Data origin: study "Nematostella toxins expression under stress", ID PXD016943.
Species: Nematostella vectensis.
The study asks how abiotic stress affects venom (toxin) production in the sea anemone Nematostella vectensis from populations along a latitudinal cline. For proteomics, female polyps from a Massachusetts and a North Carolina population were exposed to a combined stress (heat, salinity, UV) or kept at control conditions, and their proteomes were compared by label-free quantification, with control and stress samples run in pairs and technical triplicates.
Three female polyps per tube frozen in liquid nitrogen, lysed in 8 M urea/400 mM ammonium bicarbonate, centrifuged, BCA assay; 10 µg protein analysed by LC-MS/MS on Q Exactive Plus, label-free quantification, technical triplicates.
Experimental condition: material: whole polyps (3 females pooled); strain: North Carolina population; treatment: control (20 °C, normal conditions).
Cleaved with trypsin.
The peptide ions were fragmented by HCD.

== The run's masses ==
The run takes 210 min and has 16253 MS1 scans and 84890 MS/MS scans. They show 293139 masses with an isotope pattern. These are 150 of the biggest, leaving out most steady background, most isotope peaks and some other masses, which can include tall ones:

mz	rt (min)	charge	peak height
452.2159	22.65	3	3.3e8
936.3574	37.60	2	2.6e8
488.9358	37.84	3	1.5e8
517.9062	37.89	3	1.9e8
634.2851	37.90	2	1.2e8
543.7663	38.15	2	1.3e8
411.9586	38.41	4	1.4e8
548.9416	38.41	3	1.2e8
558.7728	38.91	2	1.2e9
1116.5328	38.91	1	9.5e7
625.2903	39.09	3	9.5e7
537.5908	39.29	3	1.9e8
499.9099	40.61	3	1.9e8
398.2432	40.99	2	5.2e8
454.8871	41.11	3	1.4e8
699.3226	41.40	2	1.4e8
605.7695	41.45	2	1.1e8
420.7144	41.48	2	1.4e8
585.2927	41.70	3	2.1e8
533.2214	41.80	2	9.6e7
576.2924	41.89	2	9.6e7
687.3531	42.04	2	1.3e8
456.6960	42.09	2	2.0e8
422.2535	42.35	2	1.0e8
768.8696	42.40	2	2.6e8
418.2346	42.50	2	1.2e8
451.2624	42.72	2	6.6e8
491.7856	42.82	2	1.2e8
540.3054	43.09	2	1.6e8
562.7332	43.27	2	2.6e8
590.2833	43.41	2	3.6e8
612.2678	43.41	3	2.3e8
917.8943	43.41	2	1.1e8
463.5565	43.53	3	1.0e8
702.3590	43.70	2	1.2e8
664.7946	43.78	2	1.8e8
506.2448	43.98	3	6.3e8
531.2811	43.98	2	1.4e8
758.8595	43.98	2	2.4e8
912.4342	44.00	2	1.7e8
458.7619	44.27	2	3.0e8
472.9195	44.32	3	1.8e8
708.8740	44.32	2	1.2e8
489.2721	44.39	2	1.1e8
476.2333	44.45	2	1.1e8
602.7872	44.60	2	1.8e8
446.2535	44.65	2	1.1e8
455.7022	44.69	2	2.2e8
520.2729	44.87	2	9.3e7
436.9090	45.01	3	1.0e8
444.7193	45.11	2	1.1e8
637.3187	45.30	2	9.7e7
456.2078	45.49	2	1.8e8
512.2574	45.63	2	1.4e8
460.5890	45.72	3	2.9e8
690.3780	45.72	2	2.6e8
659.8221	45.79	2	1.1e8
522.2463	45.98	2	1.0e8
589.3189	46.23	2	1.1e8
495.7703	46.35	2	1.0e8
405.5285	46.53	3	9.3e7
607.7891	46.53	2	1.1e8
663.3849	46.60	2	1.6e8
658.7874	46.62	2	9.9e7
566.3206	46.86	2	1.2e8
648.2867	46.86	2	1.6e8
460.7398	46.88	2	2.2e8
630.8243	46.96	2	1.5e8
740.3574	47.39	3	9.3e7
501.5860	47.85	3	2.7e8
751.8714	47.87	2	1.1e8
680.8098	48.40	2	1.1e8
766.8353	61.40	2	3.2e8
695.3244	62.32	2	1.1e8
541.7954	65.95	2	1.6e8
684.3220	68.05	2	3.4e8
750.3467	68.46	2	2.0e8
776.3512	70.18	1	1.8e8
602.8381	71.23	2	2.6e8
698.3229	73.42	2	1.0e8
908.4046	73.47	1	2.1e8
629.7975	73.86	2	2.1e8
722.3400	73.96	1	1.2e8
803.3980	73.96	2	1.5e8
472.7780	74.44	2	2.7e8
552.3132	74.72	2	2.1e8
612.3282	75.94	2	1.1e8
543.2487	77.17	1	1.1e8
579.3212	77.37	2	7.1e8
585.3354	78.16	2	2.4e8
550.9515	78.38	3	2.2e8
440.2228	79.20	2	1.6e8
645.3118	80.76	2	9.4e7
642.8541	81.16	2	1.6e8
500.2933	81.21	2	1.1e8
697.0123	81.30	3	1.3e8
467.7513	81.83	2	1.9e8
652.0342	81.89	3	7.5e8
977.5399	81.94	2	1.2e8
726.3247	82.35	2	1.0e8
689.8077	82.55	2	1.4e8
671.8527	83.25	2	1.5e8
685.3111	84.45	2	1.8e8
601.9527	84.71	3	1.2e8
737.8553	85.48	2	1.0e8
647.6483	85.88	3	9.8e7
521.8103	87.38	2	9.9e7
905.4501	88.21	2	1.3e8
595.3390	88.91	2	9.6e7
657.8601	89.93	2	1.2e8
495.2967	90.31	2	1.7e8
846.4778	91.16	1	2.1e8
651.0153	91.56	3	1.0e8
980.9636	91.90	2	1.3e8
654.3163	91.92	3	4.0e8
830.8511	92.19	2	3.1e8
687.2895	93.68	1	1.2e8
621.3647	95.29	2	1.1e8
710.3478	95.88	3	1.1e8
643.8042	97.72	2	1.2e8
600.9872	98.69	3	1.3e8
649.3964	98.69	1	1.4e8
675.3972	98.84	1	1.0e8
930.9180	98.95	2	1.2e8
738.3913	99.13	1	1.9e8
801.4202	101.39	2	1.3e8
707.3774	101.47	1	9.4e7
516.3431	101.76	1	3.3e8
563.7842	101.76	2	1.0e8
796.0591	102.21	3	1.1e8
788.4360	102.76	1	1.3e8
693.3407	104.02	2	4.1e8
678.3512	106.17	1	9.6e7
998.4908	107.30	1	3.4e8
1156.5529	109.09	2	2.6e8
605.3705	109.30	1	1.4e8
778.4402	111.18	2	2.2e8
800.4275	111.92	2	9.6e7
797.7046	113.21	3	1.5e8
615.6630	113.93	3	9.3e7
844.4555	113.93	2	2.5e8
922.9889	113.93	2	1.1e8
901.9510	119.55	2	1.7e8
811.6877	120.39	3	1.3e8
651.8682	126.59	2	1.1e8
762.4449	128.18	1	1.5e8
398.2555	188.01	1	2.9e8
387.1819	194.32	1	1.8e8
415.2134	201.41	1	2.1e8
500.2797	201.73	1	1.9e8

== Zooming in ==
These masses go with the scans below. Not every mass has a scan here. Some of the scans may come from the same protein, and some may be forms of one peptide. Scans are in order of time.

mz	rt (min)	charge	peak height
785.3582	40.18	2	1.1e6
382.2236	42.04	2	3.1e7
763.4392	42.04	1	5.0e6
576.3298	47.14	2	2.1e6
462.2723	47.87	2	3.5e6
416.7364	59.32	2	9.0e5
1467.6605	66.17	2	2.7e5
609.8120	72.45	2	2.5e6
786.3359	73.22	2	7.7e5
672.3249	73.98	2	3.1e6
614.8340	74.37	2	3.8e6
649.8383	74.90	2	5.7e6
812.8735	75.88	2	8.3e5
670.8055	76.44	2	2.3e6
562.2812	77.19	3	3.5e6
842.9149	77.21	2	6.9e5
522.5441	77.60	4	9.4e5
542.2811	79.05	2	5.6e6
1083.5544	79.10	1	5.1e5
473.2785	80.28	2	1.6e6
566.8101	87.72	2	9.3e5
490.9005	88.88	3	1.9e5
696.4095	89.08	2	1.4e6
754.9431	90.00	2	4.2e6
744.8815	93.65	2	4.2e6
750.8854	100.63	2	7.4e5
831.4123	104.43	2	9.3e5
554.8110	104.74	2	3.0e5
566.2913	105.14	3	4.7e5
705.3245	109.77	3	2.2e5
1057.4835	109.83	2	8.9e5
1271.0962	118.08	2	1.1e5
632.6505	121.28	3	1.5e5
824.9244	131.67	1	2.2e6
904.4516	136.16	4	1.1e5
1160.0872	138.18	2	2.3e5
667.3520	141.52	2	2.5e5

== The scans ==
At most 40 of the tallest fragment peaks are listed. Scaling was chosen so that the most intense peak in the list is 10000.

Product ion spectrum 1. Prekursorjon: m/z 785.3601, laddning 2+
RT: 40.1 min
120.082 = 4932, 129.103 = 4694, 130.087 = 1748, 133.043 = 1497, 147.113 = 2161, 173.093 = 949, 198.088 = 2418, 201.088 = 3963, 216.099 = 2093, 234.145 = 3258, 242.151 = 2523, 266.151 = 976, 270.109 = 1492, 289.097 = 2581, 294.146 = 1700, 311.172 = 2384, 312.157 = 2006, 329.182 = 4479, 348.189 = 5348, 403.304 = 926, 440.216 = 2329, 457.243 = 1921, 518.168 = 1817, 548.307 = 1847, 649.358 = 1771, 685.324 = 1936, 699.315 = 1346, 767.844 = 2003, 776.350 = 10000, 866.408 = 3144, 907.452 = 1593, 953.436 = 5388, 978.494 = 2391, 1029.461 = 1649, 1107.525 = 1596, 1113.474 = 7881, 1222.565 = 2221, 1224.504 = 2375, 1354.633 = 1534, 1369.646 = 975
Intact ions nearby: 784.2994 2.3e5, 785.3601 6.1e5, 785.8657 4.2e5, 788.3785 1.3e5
ID: QSLQC[+57.0215]SGC[+57.0215]TSINSK
Confidence: 0.99
From: Fibronectin type-III domain-containing protein (NEMVEDRAFT_v1g245242, A7SH50)
Fragment ions:
mz,ion
776.350,p-18^2
1113.474,y10
953.436,y9
348.189,y3
129.103,y1-18
329.182,b3
234.145,y2
866.408,y8
289.097,QC[+57.0215] internal
242.151,LQ internal
198.088,b2-18
311.172,b3-18
1224.504,y11-17
440.216,b4-17
147.113,y1
216.099,b2
312.157,b3-17
457.243,b4
548.307,y5
649.358,y6
130.087,y1-17
1354.633,y12
133.043,Imm-C(cam)

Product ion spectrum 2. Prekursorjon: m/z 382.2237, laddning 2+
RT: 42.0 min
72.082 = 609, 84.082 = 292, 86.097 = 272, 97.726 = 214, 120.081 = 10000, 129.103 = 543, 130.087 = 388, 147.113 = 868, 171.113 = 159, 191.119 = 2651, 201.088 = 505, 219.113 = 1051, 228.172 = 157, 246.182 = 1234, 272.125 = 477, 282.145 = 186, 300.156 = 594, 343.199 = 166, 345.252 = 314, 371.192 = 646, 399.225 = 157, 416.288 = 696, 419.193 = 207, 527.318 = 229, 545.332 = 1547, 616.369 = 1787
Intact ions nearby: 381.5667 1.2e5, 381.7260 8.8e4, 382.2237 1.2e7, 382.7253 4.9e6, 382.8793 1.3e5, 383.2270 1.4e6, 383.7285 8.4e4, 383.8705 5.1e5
ID: FAEGIVK
Confidence: 0.98
From: Exosome RNA helicase MTR4 (NEMVEDRAFT_v1g234599, A7RX65)
Fragment ions:
mz,ion
120.081,Imm-F
191.119,a2
616.369,y6
545.332,y5
246.182,y2
219.113,b2
147.113,y1
416.288,y4
371.192,AEGI internal
72.082,Imm-V
300.156,EGI internal
129.103,y1-18
201.088,AE internal
130.087,y1-17
84.082,Imm-K-17
86.097,Imm-L/I
527.318,y5-18
282.145,EGI-18 internal
171.113,GI internal
399.225,EGIV internal
228.172,y2-18

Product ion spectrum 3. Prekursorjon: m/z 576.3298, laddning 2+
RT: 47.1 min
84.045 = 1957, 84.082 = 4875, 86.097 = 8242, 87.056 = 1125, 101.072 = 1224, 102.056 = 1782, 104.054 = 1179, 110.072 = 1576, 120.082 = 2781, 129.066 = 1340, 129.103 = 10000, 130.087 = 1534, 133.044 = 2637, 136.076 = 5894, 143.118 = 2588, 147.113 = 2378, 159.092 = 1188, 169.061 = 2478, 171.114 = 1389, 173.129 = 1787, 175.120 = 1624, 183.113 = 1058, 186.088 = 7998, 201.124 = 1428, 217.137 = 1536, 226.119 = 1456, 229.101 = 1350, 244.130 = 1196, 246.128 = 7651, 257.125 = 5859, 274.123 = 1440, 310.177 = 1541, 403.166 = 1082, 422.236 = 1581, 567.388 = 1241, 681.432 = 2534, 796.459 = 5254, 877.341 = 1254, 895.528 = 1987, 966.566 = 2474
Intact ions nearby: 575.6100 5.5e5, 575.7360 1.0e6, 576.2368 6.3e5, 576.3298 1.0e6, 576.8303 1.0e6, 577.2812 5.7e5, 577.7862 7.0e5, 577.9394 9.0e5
ID: GQAVDGGPPIIK
Confidence: 0.99
From: F5/8 type C domain-containing protein (NEMVEDRAFT_v1g240756, A7RUB8)
Fragment ions:
mz,ion
129.103,y1-18
86.097,Imm-L/I
186.088,b2
257.125,b3
796.459,y8
84.082,Imm-K-17
681.432,y7
169.061,b2-17
966.566,y10
147.113,y1
895.528,y9
84.045,Imm-Q-17
130.087,y1-17
567.388,y5
101.072,Imm-Q

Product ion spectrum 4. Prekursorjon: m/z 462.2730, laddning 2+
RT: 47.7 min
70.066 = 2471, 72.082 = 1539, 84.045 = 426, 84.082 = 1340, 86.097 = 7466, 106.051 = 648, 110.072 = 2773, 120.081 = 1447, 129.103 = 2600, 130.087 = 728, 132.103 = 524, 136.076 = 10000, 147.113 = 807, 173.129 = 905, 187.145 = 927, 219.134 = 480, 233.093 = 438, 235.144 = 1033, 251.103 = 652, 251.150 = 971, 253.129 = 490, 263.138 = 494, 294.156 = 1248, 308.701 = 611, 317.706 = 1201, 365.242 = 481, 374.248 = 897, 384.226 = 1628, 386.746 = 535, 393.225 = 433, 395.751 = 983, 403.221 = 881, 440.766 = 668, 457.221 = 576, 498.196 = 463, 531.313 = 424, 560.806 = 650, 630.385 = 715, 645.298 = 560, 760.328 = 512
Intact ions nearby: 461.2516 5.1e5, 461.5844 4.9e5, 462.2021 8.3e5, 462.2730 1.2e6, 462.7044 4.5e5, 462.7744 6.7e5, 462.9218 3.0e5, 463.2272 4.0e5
ID: GVHVVLGDK
Confidence: 0.95
From: Electron transfer flavoprotein subunit beta (NEMVEDRAFT_v1g192806, A7SRQ1)
Fragment ions:
mz,ion
86.097,Imm-L/I
110.072,Imm-H
129.103,a2
384.226,y7^2
72.082,Imm-V
84.082,Imm-K-17
294.156,b3
147.113,y1
130.087,y1-17
630.385,y6
393.225,b4
531.313,y5

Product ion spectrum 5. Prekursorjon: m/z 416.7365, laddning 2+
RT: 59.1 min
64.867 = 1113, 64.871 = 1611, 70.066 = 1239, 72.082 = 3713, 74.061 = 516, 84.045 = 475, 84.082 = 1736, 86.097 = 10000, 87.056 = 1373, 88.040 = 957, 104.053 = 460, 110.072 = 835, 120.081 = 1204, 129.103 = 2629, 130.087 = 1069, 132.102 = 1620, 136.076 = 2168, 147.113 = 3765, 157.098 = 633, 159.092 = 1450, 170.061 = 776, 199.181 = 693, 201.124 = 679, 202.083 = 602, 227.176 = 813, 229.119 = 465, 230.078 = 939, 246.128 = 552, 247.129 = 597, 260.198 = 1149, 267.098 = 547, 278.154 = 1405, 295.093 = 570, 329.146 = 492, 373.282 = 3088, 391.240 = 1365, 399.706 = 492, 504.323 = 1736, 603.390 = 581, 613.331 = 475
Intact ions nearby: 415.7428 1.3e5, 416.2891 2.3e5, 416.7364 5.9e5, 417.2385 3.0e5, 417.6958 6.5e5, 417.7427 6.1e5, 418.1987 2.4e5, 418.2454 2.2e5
ID: NDVLLMK
Confidence: 0.98
From: Elongation factor 1-gamma (NEMVEDRAFT_v1g178546, A7RIW1)
Fragment ions:
mz,ion
86.097,Imm-L/I
147.113,y1
72.082,Imm-V
129.103,y1-18
84.082,Imm-K-17
504.323,y4
278.154,y2
87.056,a1
391.240,y3
130.087,y1-17
88.040,Imm-D
230.078,b2
227.176,LL internal
199.181,LL-28 internal
202.083,a2
603.390,y5
329.146,b3
104.053,Imm-M

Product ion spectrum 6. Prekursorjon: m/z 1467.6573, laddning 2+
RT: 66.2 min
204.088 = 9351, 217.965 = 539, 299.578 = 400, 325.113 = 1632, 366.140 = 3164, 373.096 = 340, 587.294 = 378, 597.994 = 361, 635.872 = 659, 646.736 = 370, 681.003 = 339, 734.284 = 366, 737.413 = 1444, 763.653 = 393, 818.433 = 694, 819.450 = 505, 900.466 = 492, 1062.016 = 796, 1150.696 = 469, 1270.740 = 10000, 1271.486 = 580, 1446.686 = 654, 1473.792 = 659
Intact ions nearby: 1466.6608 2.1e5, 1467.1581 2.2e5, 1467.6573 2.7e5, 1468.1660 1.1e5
ID: unassigned

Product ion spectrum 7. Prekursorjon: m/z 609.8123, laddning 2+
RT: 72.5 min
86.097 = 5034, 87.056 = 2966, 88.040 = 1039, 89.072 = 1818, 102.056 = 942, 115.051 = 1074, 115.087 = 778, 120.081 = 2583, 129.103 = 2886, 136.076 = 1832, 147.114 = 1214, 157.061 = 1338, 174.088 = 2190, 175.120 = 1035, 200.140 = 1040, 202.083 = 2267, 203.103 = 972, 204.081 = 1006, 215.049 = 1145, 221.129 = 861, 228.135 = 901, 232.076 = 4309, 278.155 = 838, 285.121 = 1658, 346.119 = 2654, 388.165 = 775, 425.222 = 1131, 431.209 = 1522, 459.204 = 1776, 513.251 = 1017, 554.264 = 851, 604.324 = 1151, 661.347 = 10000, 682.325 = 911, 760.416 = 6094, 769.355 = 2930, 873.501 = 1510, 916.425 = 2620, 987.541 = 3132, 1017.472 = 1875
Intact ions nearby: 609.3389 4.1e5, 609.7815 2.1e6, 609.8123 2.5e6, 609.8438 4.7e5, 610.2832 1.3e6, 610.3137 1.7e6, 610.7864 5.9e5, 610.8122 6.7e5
ID: AC[+57.0215]NLVGGMIQR
Confidence: 0.99
From: Elongation factor 1-gamma (NEMVEDRAFT_v1g178546, A7RIW1)
Fragment ions:
mz,ion
661.347,y6
760.416,y7
86.097,Imm-L/I
232.076,b2
987.541,y9
87.056,Imm-N
346.119,b3
459.204,b4
431.209,a4
873.501,y8
604.324,y5
115.051,GG internal
200.140,NL-28 internal
175.120,y1
204.081,a2
228.135,NL internal
388.165,C[+57.0215]NL internal

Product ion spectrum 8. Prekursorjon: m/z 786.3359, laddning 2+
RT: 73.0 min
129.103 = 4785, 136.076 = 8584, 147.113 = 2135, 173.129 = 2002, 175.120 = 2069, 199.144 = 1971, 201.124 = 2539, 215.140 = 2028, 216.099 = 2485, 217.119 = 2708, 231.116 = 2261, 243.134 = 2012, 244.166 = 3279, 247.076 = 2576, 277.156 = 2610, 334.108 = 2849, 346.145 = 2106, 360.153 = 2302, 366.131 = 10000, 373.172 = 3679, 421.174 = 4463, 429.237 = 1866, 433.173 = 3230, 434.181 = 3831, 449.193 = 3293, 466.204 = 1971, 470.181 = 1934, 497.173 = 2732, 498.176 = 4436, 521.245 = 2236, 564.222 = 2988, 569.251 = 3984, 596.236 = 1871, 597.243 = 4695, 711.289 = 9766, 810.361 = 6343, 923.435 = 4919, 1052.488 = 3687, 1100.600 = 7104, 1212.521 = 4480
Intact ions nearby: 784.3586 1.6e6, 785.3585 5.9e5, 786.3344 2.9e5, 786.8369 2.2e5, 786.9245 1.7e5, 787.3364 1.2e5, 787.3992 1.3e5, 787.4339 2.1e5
ID: GSNTC[+57.0215]ELVFDNC[+57.0215]R
Confidence: 0.99
From: Isovaleryl-CoA dehydrogenase, mitochondrial (NEMVEDRAFT_v1g194219, A7SWC2)
Fragment ions:
mz,ion
711.289,y5
810.361,y6
923.435,y7
1212.521,y9
1052.488,y8
449.193,y3
564.222,y4
360.153,b4
175.120,y1

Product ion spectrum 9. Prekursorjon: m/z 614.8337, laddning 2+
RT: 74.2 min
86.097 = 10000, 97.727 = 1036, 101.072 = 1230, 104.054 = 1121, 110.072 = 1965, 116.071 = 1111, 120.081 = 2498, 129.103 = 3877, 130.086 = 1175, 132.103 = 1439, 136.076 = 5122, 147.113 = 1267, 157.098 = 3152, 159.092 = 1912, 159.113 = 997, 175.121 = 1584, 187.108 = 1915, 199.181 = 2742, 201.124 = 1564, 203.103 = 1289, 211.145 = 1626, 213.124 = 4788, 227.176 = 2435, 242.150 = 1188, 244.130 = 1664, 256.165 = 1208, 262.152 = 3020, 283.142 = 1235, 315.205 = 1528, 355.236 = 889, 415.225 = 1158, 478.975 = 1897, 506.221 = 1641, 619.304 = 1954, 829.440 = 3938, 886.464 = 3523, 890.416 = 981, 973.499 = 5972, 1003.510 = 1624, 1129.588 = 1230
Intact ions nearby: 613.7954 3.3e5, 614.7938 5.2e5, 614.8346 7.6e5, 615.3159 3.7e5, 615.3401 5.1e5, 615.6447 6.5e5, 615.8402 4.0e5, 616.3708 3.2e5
ID: VGVSGPLLEDSR
Confidence: 0.99
From: Carbohydrate-binding domain-containing protein (NEMVEDRAFT_v1g113088, A7SC99)
Fragment ions:
mz,ion
86.097,Imm-L/I
973.499,y9
829.440,y7
129.103,a2
886.464,y8
157.098,b2
262.152,y2
199.181,LL-28 internal
227.176,LL internal
619.304,y5
187.108,VS internal
244.130,GVS internal
506.221,y4
211.145,PL internal
175.121,y1
1129.588,y11
256.165,b3
415.225,y7^2
159.113,VS-28 internal

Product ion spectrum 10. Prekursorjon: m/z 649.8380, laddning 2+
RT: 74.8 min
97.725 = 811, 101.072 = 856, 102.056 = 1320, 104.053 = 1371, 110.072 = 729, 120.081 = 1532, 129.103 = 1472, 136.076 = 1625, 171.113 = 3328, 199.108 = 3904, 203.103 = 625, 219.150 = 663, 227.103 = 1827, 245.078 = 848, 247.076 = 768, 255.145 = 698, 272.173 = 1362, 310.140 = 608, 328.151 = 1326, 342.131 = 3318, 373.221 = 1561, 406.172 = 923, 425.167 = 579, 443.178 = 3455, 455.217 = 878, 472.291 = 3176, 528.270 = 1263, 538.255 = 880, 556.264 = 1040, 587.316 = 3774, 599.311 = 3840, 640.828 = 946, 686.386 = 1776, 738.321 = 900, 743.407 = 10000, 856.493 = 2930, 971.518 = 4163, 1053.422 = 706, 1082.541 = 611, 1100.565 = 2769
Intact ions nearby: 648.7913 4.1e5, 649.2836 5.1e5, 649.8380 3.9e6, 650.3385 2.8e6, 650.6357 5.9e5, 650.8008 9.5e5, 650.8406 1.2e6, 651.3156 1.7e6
ID: TPEDLGVDVTPR
Confidence: 0.99
From: Electron transfer flavoprotein subunit beta (NEMVEDRAFT_v1g192806, A7SRQ1)
Fragment ions:
mz,ion
743.407,y7
971.518,y9
199.108,b2
599.311,y11^2
587.316,y5
443.178,b4
171.113,a2
342.131,PED internal
472.291,y4
856.493,y8
1100.565,y10
227.103,PE internal
686.386,y6
373.221,y3
272.173,y2
328.151,b3
102.056,Imm-E
528.270,a5
556.264,b5
640.828,p-18^2
538.255,b5-18
455.217,PEDL internal
245.078,ED internal
255.145,y2-17
310.140,b3-18
425.167,b4-18

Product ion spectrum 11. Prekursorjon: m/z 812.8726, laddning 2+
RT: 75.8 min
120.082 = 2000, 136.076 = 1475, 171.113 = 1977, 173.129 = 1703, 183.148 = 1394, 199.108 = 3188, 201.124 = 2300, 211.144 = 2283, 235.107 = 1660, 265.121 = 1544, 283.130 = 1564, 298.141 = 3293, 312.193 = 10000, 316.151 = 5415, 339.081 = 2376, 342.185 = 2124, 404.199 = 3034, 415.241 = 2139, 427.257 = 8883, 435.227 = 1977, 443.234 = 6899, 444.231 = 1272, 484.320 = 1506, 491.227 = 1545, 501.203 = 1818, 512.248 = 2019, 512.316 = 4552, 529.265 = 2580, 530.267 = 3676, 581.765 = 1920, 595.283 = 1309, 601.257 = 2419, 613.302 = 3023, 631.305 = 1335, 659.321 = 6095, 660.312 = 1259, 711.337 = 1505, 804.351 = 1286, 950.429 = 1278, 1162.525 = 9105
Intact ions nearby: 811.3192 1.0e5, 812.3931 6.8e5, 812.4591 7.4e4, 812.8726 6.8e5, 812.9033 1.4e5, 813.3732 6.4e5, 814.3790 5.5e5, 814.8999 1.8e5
ID: VTDFPDYQPASPC[+57.0215]K
Confidence: 0.99
From: F5/8 type C domain-containing protein (NEMVEDRAFT_v1g240756, A7RUB8)
Fragment ions:
mz,ion
1162.525,y10
659.321,y6
316.151,b3
298.141,b3-18
404.199,y3
201.124,b2
120.082,Imm-F
581.765,y10^2
173.129,a2
491.227,y4
136.076,Imm-Y
804.351,p-17^2

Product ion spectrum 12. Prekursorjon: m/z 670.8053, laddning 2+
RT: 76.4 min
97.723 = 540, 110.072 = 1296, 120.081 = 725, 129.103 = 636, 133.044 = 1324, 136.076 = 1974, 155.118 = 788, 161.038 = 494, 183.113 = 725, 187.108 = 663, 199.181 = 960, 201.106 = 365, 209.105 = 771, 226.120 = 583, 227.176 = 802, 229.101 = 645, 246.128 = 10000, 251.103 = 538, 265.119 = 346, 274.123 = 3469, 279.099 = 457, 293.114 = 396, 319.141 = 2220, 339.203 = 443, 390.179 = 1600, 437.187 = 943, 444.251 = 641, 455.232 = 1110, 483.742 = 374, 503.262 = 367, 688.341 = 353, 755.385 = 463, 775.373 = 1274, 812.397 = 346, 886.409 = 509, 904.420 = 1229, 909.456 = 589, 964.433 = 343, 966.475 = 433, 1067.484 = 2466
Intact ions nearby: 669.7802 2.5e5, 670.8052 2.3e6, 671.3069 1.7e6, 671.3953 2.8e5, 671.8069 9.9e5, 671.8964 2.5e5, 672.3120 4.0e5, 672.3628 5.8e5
ID: C[+57.0215]LYESNAIAHY
Confidence: 0.99
From: Elongation factor 1-gamma (NEMVEDRAFT_v1g178546, A7RIW1)
Fragment ions:
mz,ion
246.128,a2
274.123,b2
1067.484,y9
319.141,y2
136.076,Imm-Y
390.179,y3
133.044,a1
110.072,Imm-H
775.373,y7
904.420,y8
437.187,b3
209.105,AH internal
886.409,y8-18
293.114,YE internal
503.262,y4
688.341,y6
265.119,YE-28 internal

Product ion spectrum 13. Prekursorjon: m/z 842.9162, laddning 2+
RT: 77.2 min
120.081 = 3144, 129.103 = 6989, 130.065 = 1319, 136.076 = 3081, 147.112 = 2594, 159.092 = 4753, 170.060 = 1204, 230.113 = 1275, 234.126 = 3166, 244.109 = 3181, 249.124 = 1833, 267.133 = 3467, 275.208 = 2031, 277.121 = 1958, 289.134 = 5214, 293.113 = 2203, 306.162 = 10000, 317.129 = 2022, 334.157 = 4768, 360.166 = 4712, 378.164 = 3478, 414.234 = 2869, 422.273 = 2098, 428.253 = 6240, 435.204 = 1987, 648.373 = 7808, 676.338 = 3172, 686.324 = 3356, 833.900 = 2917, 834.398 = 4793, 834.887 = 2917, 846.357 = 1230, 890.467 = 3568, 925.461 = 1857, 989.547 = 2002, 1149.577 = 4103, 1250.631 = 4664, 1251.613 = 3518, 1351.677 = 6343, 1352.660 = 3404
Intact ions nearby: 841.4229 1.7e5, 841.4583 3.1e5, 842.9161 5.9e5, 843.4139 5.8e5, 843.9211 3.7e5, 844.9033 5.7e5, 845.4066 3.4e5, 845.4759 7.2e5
ID: WFTTC[+57.0215]VNQPEFKK
Confidence: 0.99
From: Elongation factor 1-gamma (NEMVEDRAFT_v1g178546, A7RIW1)
Fragment ions:
mz,ion
306.162,a2
648.373,y5
129.103,y1-18
1351.677,y11
834.398,p-17^2
334.157,b2
159.092,Imm-W
1250.631,y10
1149.577,y9
890.467,y7
676.338,y11^2
120.081,Imm-F
833.900,p-18^2
147.112,y1
422.273,y3
275.208,y2
989.547,y8
435.204,b3
277.121,EF internal
249.124,FT internal

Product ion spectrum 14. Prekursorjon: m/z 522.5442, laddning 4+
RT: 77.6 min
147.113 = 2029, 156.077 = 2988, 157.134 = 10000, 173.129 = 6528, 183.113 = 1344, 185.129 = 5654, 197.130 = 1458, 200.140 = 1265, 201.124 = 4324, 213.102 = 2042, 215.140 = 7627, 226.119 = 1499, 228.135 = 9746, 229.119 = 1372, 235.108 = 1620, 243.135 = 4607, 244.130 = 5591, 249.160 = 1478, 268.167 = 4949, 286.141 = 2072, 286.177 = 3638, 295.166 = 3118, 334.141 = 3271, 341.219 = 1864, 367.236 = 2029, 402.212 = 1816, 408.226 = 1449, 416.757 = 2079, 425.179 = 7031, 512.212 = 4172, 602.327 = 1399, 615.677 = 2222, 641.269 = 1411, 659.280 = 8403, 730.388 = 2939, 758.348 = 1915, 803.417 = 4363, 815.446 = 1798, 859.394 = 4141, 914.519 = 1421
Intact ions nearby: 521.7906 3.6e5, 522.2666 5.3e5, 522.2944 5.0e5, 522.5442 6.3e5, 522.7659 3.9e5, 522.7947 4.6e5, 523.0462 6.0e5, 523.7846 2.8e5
ID: LELYGRPVIDKPSEELTK
Confidence: 0.60
Alternatives: something unlisted (confidence 0.40)
From: F5/8 type C domain-containing protein (NEMVEDRAFT_v1g240756, A7RUB8), if the peptide is right
Fragment ions:
mz,ion
215.140,a2
243.135,b2
803.417,y7
615.677,y16^3
147.113,y1
402.212,y7^2

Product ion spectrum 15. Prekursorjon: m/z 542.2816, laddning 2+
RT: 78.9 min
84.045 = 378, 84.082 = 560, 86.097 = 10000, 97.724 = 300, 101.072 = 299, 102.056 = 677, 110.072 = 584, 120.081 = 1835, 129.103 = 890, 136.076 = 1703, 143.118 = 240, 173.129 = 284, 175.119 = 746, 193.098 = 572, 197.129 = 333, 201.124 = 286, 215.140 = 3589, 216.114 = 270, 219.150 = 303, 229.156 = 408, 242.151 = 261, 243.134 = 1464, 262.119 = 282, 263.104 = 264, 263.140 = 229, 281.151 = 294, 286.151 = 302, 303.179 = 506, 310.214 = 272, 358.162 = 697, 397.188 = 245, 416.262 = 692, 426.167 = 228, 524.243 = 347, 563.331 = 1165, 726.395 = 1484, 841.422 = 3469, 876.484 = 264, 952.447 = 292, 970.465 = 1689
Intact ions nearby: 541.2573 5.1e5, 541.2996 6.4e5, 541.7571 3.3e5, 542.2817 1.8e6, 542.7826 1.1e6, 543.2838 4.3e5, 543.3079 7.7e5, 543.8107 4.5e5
ID: IEDYFIQR
Confidence: 0.99
From: Elongation factor 1-gamma (NEMVEDRAFT_v1g178546, A7RIW1)
Fragment ions:
mz,ion
86.097,Imm-L/I
215.140,a2
841.422,y6
120.081,Imm-F
136.076,Imm-Y
970.465,y7
726.395,y5
243.134,b2
563.331,y4
175.119,y1
358.162,b3
416.262,y3
102.056,Imm-E
303.179,y2
84.045,Imm-E-18
286.151,y2-17
101.072,Imm-Q
952.447,y7-18
242.151,IQ internal
426.167,DYF internal

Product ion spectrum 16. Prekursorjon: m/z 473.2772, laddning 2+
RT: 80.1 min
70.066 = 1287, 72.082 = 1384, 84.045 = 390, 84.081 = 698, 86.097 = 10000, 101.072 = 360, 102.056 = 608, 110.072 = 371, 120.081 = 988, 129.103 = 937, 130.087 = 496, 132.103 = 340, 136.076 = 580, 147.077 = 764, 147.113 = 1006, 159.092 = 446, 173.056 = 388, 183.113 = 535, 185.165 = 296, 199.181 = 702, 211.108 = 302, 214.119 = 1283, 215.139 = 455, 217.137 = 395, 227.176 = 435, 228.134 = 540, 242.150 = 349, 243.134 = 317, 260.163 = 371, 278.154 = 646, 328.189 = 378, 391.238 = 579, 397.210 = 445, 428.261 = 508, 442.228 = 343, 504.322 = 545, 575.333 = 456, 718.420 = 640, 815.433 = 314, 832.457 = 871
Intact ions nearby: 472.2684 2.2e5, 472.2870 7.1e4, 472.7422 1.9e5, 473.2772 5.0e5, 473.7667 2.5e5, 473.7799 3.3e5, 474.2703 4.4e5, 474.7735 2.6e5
Compared with scan 5, the neutral mass is about 113.08 Da heavier. Shared peaks include scan 5's y1, y2, y3 and y4. Shifted by that mass: scan 5's b3 to 442.228 (b4 here).
ID: LNDVLLMK
Confidence: 0.99
From: Elongation factor 1-gamma (NEMVEDRAFT_v1g178546, A7RIW1)
Fragment ions:
mz,ion
86.097,Imm-L/I
72.082,Imm-V
147.113,y1
129.103,y1-18
832.457,y7
199.181,LL-28 internal
84.081,Imm-K-17
278.154,y2
718.420,y6
391.238,y3
504.322,y4
228.134,b2
130.087,y1-17
227.176,LL internal
328.189,DVL internal
442.228,b4
815.433,y7-17
211.108,b2-17

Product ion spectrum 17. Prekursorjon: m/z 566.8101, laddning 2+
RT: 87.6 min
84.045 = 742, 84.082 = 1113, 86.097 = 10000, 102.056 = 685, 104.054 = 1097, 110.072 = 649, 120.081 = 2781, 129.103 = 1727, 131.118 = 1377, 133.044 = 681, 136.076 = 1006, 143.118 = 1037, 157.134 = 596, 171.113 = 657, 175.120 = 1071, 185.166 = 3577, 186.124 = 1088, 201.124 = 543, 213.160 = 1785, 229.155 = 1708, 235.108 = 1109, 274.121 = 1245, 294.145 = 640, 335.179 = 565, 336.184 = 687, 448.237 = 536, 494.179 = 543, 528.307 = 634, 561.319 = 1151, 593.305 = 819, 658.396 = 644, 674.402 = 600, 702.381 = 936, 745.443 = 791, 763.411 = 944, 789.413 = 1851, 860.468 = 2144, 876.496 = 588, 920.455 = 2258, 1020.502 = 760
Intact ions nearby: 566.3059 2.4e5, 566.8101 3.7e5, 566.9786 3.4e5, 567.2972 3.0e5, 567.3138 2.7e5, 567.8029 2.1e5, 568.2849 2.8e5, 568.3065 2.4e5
ID: VLMSGLDIER
Confidence: 0.80
Alternatives: something unlisted (confidence 0.20)
From: Isovaleryl-CoA dehydrogenase, mitochondrial (NEMVEDRAFT_v1g194219, A7SWC2), if the peptide is right
Fragment ions:
mz,ion
86.097,Imm-L/I
185.166,a2
920.455,y8
789.413,y7
213.160,b2
104.054,Imm-M
175.120,y1
143.118,GL-28 internal
702.381,y6
84.045,Imm-E-18
102.056,Imm-E
171.113,GL internal

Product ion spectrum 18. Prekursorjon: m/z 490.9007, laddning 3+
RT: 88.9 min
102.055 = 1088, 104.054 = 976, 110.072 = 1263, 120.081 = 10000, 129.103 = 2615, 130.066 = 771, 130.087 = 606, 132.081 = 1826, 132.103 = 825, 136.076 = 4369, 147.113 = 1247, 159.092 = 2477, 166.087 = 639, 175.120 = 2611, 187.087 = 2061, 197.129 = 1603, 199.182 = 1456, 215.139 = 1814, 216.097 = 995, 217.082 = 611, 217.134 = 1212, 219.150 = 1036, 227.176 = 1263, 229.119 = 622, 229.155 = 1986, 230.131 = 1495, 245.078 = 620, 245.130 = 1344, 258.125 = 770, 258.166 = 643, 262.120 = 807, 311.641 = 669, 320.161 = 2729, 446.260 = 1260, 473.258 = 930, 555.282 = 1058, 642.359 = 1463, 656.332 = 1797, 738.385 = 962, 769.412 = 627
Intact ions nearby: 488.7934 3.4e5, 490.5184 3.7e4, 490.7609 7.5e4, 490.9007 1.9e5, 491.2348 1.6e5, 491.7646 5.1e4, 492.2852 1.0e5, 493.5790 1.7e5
ID: AWEDEALTGWHR
Confidence: 0.90
From: F5/8 type C domain-containing protein (NEMVEDRAFT_v1g240756, A7RUB8)
Fragment ions:
mz,ion
175.120,y1
159.092,Imm-W
656.332,y5
230.131,a2
110.072,Imm-H
102.055,Imm-E
555.282,y4
258.125,b2
769.412,y6

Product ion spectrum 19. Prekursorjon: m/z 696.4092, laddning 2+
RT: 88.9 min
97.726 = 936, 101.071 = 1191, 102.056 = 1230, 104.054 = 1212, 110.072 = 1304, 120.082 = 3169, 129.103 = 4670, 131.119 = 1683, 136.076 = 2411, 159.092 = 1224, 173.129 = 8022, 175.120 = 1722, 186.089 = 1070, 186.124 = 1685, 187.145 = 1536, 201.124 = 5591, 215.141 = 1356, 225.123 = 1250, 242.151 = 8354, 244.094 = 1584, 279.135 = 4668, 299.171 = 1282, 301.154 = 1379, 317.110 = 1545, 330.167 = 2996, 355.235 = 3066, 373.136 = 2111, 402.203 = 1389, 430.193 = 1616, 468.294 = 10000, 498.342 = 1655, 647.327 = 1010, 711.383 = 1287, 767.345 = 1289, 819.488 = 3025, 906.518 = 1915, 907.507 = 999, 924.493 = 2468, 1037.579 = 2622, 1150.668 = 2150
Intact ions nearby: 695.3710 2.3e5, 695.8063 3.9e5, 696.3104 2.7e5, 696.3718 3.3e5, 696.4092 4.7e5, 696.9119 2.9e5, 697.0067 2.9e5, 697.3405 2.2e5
ID: IQILNVQDPPVR
Confidence: 0.99
From: Electron transfer flavoprotein subunit beta (NEMVEDRAFT_v1g192806, A7SRQ1)
Fragment ions:
mz,ion
468.294,y4
242.151,b2
355.235,b3
1037.579,y9
924.493,y8
1150.668,y10
175.120,y1
711.383,y6
225.123,b2-17
101.071,Imm-Q

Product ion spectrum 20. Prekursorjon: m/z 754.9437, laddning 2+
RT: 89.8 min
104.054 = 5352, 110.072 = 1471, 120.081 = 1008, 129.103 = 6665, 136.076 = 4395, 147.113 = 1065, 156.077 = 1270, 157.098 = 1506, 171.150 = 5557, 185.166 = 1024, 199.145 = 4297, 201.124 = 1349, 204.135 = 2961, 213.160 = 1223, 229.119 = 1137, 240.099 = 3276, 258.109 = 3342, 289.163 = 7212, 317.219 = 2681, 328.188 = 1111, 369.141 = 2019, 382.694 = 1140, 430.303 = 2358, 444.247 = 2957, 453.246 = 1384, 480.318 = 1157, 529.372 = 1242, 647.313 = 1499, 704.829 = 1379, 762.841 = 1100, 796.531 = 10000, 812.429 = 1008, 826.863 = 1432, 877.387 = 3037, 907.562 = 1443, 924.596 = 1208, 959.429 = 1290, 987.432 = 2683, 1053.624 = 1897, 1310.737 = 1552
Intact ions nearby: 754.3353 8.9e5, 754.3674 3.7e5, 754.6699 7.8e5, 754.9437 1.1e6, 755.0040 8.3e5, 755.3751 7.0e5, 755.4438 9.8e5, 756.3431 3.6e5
ID: VVEQEQPGLVILGK
Confidence: 0.99
From: Electron transfer flavoprotein subunit beta (NEMVEDRAFT_v1g192806, A7SRQ1)
Fragment ions:
mz,ion
796.531,y8
129.103,y1-18
171.150,a2
199.145,b2
204.135,y2
317.219,y3
430.303,y4
1053.624,y10
1310.737,y12
907.562,y9-17
529.372,y5
924.596,y9
480.318,PGLVI internal
328.188,b3
147.113,y1

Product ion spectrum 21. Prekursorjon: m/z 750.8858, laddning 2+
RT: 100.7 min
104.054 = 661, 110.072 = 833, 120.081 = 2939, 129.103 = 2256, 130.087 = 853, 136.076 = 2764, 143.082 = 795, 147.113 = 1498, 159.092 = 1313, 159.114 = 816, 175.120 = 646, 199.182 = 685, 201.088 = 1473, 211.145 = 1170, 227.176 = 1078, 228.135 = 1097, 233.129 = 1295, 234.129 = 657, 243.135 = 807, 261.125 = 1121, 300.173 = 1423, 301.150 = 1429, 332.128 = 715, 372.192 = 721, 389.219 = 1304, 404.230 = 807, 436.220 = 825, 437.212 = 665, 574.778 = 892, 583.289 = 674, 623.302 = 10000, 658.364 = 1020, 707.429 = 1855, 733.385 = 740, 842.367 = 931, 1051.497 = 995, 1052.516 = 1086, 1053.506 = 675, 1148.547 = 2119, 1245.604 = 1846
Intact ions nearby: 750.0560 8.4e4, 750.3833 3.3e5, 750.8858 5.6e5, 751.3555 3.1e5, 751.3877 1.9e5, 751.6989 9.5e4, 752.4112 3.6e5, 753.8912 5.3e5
ID: AALPPSSMNLDAWK
Confidence: 0.90
From: Elongation factor 1-gamma (NEMVEDRAFT_v1g178546, A7RIW1)
Fragment ions:
mz,ion
623.302,y11^2
129.103,y1-18
1148.547,y10
1245.604,y11
147.113,y1
159.092,Imm-W
1051.497,y9
574.778,y10^2
130.087,y1-17
404.230,y3
143.082,b2
104.054,Imm-M

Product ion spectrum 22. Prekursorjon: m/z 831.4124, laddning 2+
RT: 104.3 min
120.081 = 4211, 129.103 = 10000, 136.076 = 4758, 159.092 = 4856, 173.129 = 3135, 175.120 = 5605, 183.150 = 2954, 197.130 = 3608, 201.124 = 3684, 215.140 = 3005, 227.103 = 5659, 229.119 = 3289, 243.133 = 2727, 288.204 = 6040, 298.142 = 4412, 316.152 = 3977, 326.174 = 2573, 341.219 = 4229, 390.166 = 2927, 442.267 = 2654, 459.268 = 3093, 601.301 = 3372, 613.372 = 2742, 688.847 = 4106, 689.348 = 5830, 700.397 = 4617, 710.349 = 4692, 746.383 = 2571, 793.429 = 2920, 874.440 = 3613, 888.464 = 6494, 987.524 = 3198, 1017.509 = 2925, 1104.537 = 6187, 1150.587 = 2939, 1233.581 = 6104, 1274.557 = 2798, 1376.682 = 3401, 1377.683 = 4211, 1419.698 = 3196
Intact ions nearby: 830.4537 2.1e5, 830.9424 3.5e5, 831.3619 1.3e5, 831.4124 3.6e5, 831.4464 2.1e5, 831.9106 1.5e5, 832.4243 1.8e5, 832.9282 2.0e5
ID: LDSIESEGMSPLDLR
Confidence: 0.99
From: F5/8 type C domain-containing protein (NEMVEDRAFT_v1g240756, A7RUB8)
Fragment ions:
mz,ion
888.464,y8
1104.537,y10
1233.581,y11
288.204,y2
175.120,y1
700.397,y6
298.142,b3-18
316.152,b3
201.124,a2
229.119,b2
1017.509,y9
613.372,y5
326.174,PLD internal

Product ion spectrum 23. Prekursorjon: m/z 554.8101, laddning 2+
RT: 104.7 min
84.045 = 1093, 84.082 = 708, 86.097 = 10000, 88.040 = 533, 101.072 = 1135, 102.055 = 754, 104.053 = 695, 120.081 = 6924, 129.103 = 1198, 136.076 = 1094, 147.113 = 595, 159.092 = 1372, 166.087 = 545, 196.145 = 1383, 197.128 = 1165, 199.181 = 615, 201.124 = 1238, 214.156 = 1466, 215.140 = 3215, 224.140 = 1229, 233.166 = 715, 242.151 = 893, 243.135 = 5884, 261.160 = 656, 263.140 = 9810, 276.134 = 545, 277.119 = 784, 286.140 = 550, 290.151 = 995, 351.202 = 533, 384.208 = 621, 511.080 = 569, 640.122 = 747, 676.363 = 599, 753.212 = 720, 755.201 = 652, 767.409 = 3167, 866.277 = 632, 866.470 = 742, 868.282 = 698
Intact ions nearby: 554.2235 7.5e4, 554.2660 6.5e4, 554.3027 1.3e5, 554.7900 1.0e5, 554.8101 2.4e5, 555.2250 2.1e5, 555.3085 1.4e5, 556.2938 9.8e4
ID: IEVPAFTFGK
Confidence: 0.90
From: Elongation factor 1-gamma (NEMVEDRAFT_v1g178546, A7RIW1)
Fragment ions:
mz,ion
86.097,Imm-L/I
120.081,Imm-F
243.135,b2
215.140,a2
767.409,y7
129.103,y1-18
197.128,VP internal
84.045,Imm-E-18
102.055,Imm-E
866.470,y8
84.082,Imm-K-17
384.208,y7^2
147.113,y1
351.202,y3

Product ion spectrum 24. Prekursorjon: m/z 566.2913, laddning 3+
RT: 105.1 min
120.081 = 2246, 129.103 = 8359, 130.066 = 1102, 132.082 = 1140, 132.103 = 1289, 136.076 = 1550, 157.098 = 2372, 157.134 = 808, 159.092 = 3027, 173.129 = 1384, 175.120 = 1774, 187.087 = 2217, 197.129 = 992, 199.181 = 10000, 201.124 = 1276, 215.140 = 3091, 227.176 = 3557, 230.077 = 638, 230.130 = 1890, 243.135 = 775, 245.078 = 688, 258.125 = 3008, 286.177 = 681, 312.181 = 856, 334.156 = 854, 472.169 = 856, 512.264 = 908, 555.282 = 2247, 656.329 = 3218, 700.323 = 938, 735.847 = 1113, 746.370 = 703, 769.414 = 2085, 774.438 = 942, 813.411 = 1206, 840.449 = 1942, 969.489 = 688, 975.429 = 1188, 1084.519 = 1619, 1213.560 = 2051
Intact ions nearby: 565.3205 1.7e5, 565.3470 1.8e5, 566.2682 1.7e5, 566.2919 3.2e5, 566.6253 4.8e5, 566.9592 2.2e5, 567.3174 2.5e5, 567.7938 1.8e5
Relative to scan 18, this peptide measures about 226.17 Da heavier. Shared peaks include that scan's y1, y4, y5 and y6.
ID: LIAWEDEALTGWHR
Confidence: 0.99
From: F5/8 type C domain-containing protein (NEMVEDRAFT_v1g240756, A7RUB8)
Fragment ions:
mz,ion
199.181,a2
227.176,b2
656.329,y5
215.140,LT internal
159.092,Imm-W
258.125,AW internal
555.282,y4
769.414,y6
1213.560,y10
840.449,y7
230.130,AW-28 internal
175.120,y1
1084.519,y9
735.847,y12^2
197.129,LT-18 internal
700.323,y11^2
312.181,y2
245.078,ED internal
969.489,y8
286.177,ALT internal

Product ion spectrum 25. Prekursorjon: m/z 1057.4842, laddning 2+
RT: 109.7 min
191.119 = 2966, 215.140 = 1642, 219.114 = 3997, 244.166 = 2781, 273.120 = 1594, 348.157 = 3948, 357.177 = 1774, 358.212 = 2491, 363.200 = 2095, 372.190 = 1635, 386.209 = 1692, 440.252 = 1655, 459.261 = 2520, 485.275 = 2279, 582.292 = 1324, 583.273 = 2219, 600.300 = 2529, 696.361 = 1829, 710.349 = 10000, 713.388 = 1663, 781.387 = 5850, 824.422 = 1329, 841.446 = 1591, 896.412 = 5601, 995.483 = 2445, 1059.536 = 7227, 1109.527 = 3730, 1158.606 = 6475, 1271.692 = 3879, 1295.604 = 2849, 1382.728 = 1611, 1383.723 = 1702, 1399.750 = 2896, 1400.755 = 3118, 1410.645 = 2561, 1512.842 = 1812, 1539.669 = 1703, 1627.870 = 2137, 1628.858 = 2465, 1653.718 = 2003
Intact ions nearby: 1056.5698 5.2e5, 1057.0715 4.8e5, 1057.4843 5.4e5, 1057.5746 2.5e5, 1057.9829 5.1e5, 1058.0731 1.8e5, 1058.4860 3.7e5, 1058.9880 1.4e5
ID: AFELNEDWNVDAPSYTSR
Confidence: 0.99
From: Elongation factor 1-gamma (NEMVEDRAFT_v1g178546, A7RIW1)
Fragment ions:
mz,ion
710.349,y6
781.387,y7
896.412,y8
219.114,b2
348.157,b3
1109.527,y10
191.119,a2
1295.604,y11
1410.645,y12
995.483,y9
363.200,y3
1653.718,y14
357.177,ELN internal
1539.669,y13

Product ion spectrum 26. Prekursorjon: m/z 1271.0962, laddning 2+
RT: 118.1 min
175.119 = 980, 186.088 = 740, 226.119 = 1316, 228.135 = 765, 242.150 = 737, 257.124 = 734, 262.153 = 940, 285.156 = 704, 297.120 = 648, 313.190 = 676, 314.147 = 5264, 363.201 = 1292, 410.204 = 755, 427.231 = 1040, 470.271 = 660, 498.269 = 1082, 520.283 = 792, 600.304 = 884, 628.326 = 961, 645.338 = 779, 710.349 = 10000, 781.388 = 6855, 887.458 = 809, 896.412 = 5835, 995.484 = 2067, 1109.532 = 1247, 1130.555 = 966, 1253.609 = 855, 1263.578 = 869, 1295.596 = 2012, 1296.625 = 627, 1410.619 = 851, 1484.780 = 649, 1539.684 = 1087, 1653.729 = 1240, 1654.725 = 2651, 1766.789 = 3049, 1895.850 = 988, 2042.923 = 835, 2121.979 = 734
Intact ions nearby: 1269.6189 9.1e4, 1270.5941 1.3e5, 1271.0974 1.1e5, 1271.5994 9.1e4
ID: GQQLAFELNEDWNVDAPSYTSR selected as M+1
Confidence: 0.99
From: Elongation factor 1-gamma (NEMVEDRAFT_v1g178546, A7RIW1)
Fragment ions:
mz,ion
710.349,y6
781.388,y7
896.412,y8
314.147,b3
1766.789,y15
1654.725,y14 iso1
995.484,y9
1295.596,y11
363.201,y3
1109.532,y10
1653.729,y14
1539.684,y13
498.269,b5
427.231,b4
1895.850,y16
175.119,y1
1130.555,b10
262.153,y2
1410.619,y12
2042.923,y17
887.458,b8
645.338,b6
228.135,LN internal
410.204,b4-17
186.088,b2
242.150,QL internal
257.124,QQ internal
313.190,QLA internal
470.271,a5
297.120,b3-17

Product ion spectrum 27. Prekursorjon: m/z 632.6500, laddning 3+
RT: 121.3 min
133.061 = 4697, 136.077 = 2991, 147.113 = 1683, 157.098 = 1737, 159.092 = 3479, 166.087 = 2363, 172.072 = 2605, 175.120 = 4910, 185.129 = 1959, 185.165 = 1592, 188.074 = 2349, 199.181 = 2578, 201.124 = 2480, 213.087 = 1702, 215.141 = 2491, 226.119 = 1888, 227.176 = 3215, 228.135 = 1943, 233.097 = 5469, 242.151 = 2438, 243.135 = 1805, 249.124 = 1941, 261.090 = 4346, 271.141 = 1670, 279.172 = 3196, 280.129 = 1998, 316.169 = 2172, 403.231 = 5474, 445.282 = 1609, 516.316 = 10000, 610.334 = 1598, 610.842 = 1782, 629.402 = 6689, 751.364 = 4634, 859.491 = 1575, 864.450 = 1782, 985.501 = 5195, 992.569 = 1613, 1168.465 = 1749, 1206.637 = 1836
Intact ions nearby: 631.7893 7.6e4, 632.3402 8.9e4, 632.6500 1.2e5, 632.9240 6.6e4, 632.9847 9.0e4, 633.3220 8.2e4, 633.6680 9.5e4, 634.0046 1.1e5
ID: MEWDKTFDDVIILDR
Confidence: 0.99
From: F5/8 type C domain-containing protein (NEMVEDRAFT_v1g240756, A7RUB8)
Fragment ions:
mz,ion
516.316,y4
629.402,y5
403.231,y3
233.097,a2
175.120,y1
261.090,b2
159.092,Imm-W
1206.637,y10
1168.465,b9

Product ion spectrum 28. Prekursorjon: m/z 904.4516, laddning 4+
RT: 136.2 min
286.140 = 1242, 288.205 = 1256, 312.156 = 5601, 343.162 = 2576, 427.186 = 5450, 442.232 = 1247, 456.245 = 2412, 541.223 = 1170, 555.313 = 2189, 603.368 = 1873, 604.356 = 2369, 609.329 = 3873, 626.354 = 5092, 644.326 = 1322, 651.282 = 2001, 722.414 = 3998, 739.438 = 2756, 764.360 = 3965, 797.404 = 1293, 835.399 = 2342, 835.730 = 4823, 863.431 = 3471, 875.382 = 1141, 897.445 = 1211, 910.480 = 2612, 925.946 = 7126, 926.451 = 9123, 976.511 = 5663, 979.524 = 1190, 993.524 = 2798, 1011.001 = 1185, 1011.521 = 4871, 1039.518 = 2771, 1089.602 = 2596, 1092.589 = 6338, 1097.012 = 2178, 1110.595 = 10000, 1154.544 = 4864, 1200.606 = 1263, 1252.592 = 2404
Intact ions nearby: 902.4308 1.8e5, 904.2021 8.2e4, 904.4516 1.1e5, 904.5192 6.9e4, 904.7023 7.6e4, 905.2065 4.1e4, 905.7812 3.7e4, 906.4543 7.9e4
ID: LGDLGFHGITVPVDDGGIGSGYMEHIIVLEEMSR selected as M+1
Confidence: 0.99
From: Isovaleryl-CoA dehydrogenase, mitochondrial (NEMVEDRAFT_v1g194219, A7SWC2)
Fragment ions:
mz,ion
1110.595,b11
926.451,y16^2 iso1
925.946,y16^2
1092.589,b11-18
976.511,y8
312.156,PVD internal
427.186,PVDD internal
1011.521,b10
1154.544,y21^2
835.730,y23^3 iso1
764.360,y6
863.431,y7
993.524,b10-18
1039.518,y19^2
910.480,b9
1089.602,y9
343.162,GDLG internal
456.245,b5
1252.592,y23^2
835.399,y23^3
1097.012,y20^2
651.282,y5
797.404,b8
286.140,b3
897.445,y15^2
1011.001,y18^2
541.223,PVDDGG internal

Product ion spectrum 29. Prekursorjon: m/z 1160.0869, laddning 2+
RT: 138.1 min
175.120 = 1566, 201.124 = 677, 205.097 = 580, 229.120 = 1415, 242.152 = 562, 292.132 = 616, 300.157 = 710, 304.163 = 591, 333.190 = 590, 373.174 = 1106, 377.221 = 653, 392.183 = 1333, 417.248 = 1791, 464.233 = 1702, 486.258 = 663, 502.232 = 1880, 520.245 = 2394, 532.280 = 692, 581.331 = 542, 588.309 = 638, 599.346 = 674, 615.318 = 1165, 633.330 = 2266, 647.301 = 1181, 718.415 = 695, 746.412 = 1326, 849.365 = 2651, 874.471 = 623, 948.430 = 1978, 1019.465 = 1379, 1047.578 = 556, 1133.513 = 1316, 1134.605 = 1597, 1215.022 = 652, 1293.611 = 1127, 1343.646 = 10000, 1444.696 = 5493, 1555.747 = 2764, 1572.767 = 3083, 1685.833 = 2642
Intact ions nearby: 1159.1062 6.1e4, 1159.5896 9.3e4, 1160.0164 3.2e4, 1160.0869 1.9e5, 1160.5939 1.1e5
ID: FSGLDLLQTPLNAVSDDDIER selected as M+1
Confidence: 0.99
From: F5/8 type C domain-containing protein (NEMVEDRAFT_v1g240756, A7RUB8)
Fragment ions:
mz,ion
1343.646,y12
1444.696,y13
1572.767,y14
1555.747,y14-17
849.365,y7
1685.833,y15
520.245,b5
633.330,b6
948.430,y8
502.232,b5-18
417.248,y3
175.120,y1
229.120,LD internal
1019.465,y9
746.412,b7
1133.513,y10
647.301,y5
615.318,b6-18
373.174,SGLD internal
718.415,a7
532.280,y4
201.124,LD-28 internal
874.471,b8
292.132,b3
304.163,y2
242.152,LQ internal

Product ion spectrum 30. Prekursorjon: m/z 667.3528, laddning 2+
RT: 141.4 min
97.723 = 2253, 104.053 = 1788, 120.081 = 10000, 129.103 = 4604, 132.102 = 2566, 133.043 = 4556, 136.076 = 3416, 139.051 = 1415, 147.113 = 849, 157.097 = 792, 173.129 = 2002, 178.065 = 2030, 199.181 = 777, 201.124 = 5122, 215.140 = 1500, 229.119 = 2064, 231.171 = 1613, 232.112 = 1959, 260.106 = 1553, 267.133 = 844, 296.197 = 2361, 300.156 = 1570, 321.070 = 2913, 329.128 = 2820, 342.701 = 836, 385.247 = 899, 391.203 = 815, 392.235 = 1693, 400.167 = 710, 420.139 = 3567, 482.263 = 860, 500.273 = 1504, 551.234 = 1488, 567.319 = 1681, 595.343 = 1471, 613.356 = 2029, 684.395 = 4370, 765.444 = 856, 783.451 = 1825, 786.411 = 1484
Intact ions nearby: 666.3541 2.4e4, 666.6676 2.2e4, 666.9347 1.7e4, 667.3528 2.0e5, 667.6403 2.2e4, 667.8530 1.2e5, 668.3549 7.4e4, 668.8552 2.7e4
ID: VTLADIAVC[+57.0215]C[+57.0215]VL
Confidence: 0.99
From: Elongation factor 1-gamma (NEMVEDRAFT_v1g178546, A7RIW1)
Fragment ions:
mz,ion
201.124,b2
133.043,Imm-C(cam)
684.395,b7
420.139,VC[+57.0215]C[+57.0215] internal
132.102,y1
296.197,b3-18
613.356,b6
173.129,a2
231.171,y2
300.156,LAD internal
500.273,b5
551.234,y4
595.343,b6-18
385.247,b4
482.263,b5-18
391.203,y3

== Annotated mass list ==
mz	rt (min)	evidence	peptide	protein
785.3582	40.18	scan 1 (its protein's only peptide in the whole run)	QSLQC[+57.0215]SGC[+57.0215]TSINSK	Fibronectin type-III domain-containing protein (A7SH50) (rests on one peptide)
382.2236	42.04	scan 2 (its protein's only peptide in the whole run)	FAEGIVK	Exosome RNA helicase MTR4 (A7RX65) (rests on one peptide)
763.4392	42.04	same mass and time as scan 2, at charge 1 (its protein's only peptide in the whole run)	FAEGIVK	Exosome RNA helicase MTR4 (A7RX65) (rests on one peptide)
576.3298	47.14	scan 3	GQAVDGGPPIIK	F5/8 type C domain-containing protein (A7RUB8)
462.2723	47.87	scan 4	GVHVVLGDK	Electron transfer flavoprotein subunit beta (A7SRQ1)
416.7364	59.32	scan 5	NDVLLMK	Elongation factor 1-gamma (A7RIW1)
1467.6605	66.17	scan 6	unknown	-
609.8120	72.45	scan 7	AC[+57.0215]NLVGGMIQR	Elongation factor 1-gamma (A7RIW1)
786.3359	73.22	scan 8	GSNTC[+57.0215]ELVFDNC[+57.0215]R	Isovaleryl-CoA dehydrogenase, mitochondrial (A7SWC2)
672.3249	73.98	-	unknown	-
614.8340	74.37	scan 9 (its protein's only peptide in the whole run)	VGVSGPLLEDSR	Carbohydrate-binding domain-containing protein (A7SC99) (rests on one peptide)
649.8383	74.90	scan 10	TPEDLGVDVTPR	Electron transfer flavoprotein subunit beta (A7SRQ1)
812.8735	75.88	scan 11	VTDFPDYQPASPC[+57.0215]K	F5/8 type C domain-containing protein (A7RUB8)
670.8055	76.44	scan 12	C[+57.0215]LYESNAIAHY	Elongation factor 1-gamma (A7RIW1)
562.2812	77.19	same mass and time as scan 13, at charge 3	WFTTC[+57.0215]VNQPEFKK	Elongation factor 1-gamma (A7RIW1)
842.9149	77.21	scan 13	WFTTC[+57.0215]VNQPEFKK	Elongation factor 1-gamma (A7RIW1)
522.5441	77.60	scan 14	LELYGRPVIDKPSEELTK (uncertain)	F5/8 type C domain-containing protein (A7RUB8), if the peptide is right
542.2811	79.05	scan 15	IEDYFIQR	Elongation factor 1-gamma (A7RIW1)
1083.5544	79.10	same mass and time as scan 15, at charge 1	IEDYFIQR	Elongation factor 1-gamma (A7RIW1)
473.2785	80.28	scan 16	LNDVLLMK	Elongation factor 1-gamma (A7RIW1)
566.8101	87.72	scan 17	VLMSGLDIER (uncertain)	Isovaleryl-CoA dehydrogenase, mitochondrial (A7SWC2), if the peptide is right
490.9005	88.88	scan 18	AWEDEALTGWHR	F5/8 type C domain-containing protein (A7RUB8)
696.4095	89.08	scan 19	IQILNVQDPPVR	Electron transfer flavoprotein subunit beta (A7SRQ1)
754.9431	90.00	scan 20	VVEQEQPGLVILGK	Electron transfer flavoprotein subunit beta (A7SRQ1)
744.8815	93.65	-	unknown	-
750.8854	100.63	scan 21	AALPPSSMNLDAWK	Elongation factor 1-gamma (A7RIW1)
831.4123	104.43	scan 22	LDSIESEGMSPLDLR	F5/8 type C domain-containing protein (A7RUB8)
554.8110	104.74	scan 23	IEVPAFTFGK	Elongation factor 1-gamma (A7RIW1)
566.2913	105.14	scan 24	LIAWEDEALTGWHR	F5/8 type C domain-containing protein (A7RUB8)
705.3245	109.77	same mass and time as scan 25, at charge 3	AFELNEDWNVDAPSYTSR	Elongation factor 1-gamma (A7RIW1)
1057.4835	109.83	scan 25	AFELNEDWNVDAPSYTSR	Elongation factor 1-gamma (A7RIW1)
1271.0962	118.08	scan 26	GQQLAFELNEDWNVDAPSYTSR selected as M+1	Elongation factor 1-gamma (A7RIW1)
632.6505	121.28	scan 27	MEWDKTFDDVIILDR	F5/8 type C domain-containing protein (A7RUB8)
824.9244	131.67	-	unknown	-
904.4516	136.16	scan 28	LGDLGFHGITVPVDDGGIGSGYMEHIIVLEEMSR selected as M+1	Isovaleryl-CoA dehydrogenase, mitochondrial (A7SWC2)
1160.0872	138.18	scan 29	FSGLDLLQTPLNAVSDDDIER selected as M+1	F5/8 type C domain-containing protein (A7RUB8)
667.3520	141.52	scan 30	VTLADIAVC[+57.0215]C[+57.0215]VL	Elongation factor 1-gamma (A7RIW1)

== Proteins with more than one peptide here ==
- Scans 3, 11, 18, 22, 24, 27 and 29: 7 peptides of F5/8 type C domain-containing protein (NEMVEDRAFT_v1g240756, A7RUB8). These scans cover residues 471-485, 487-521, 533-544, 579-593 and 630-643 of its 780 residues. Scan 14 may belong here too.
- Scans 4, 10, 19 and 20: 4 peptides of Electron transfer flavoprotein subunit beta (NEMVEDRAFT_v1g192806, A7SRQ1). These scans cover residues 86-94, 111-124 and 210-233 of its 255 residues.
- Scans 5, 7, 12, 13, 15, 16, 21, 23, 25, 26 and 30: 11 peptides of Elongation factor 1-gamma (NEMVEDRAFT_v1g178546, A7RIW1). These scans cover residues 29-38, 64-74, 138-145, 153-164, 186-198, 267-280, 326-336, 367-388 and 401-408 of its 425 residues.
- Scans 8 and 28: 2 peptides of Isovaleryl-CoA dehydrogenase, mitochondrial (NEMVEDRAFT_v1g194219, A7SWC2). These scans cover residues 83-116 and 246-258 of its 422 residues. Scan 17 may belong here too.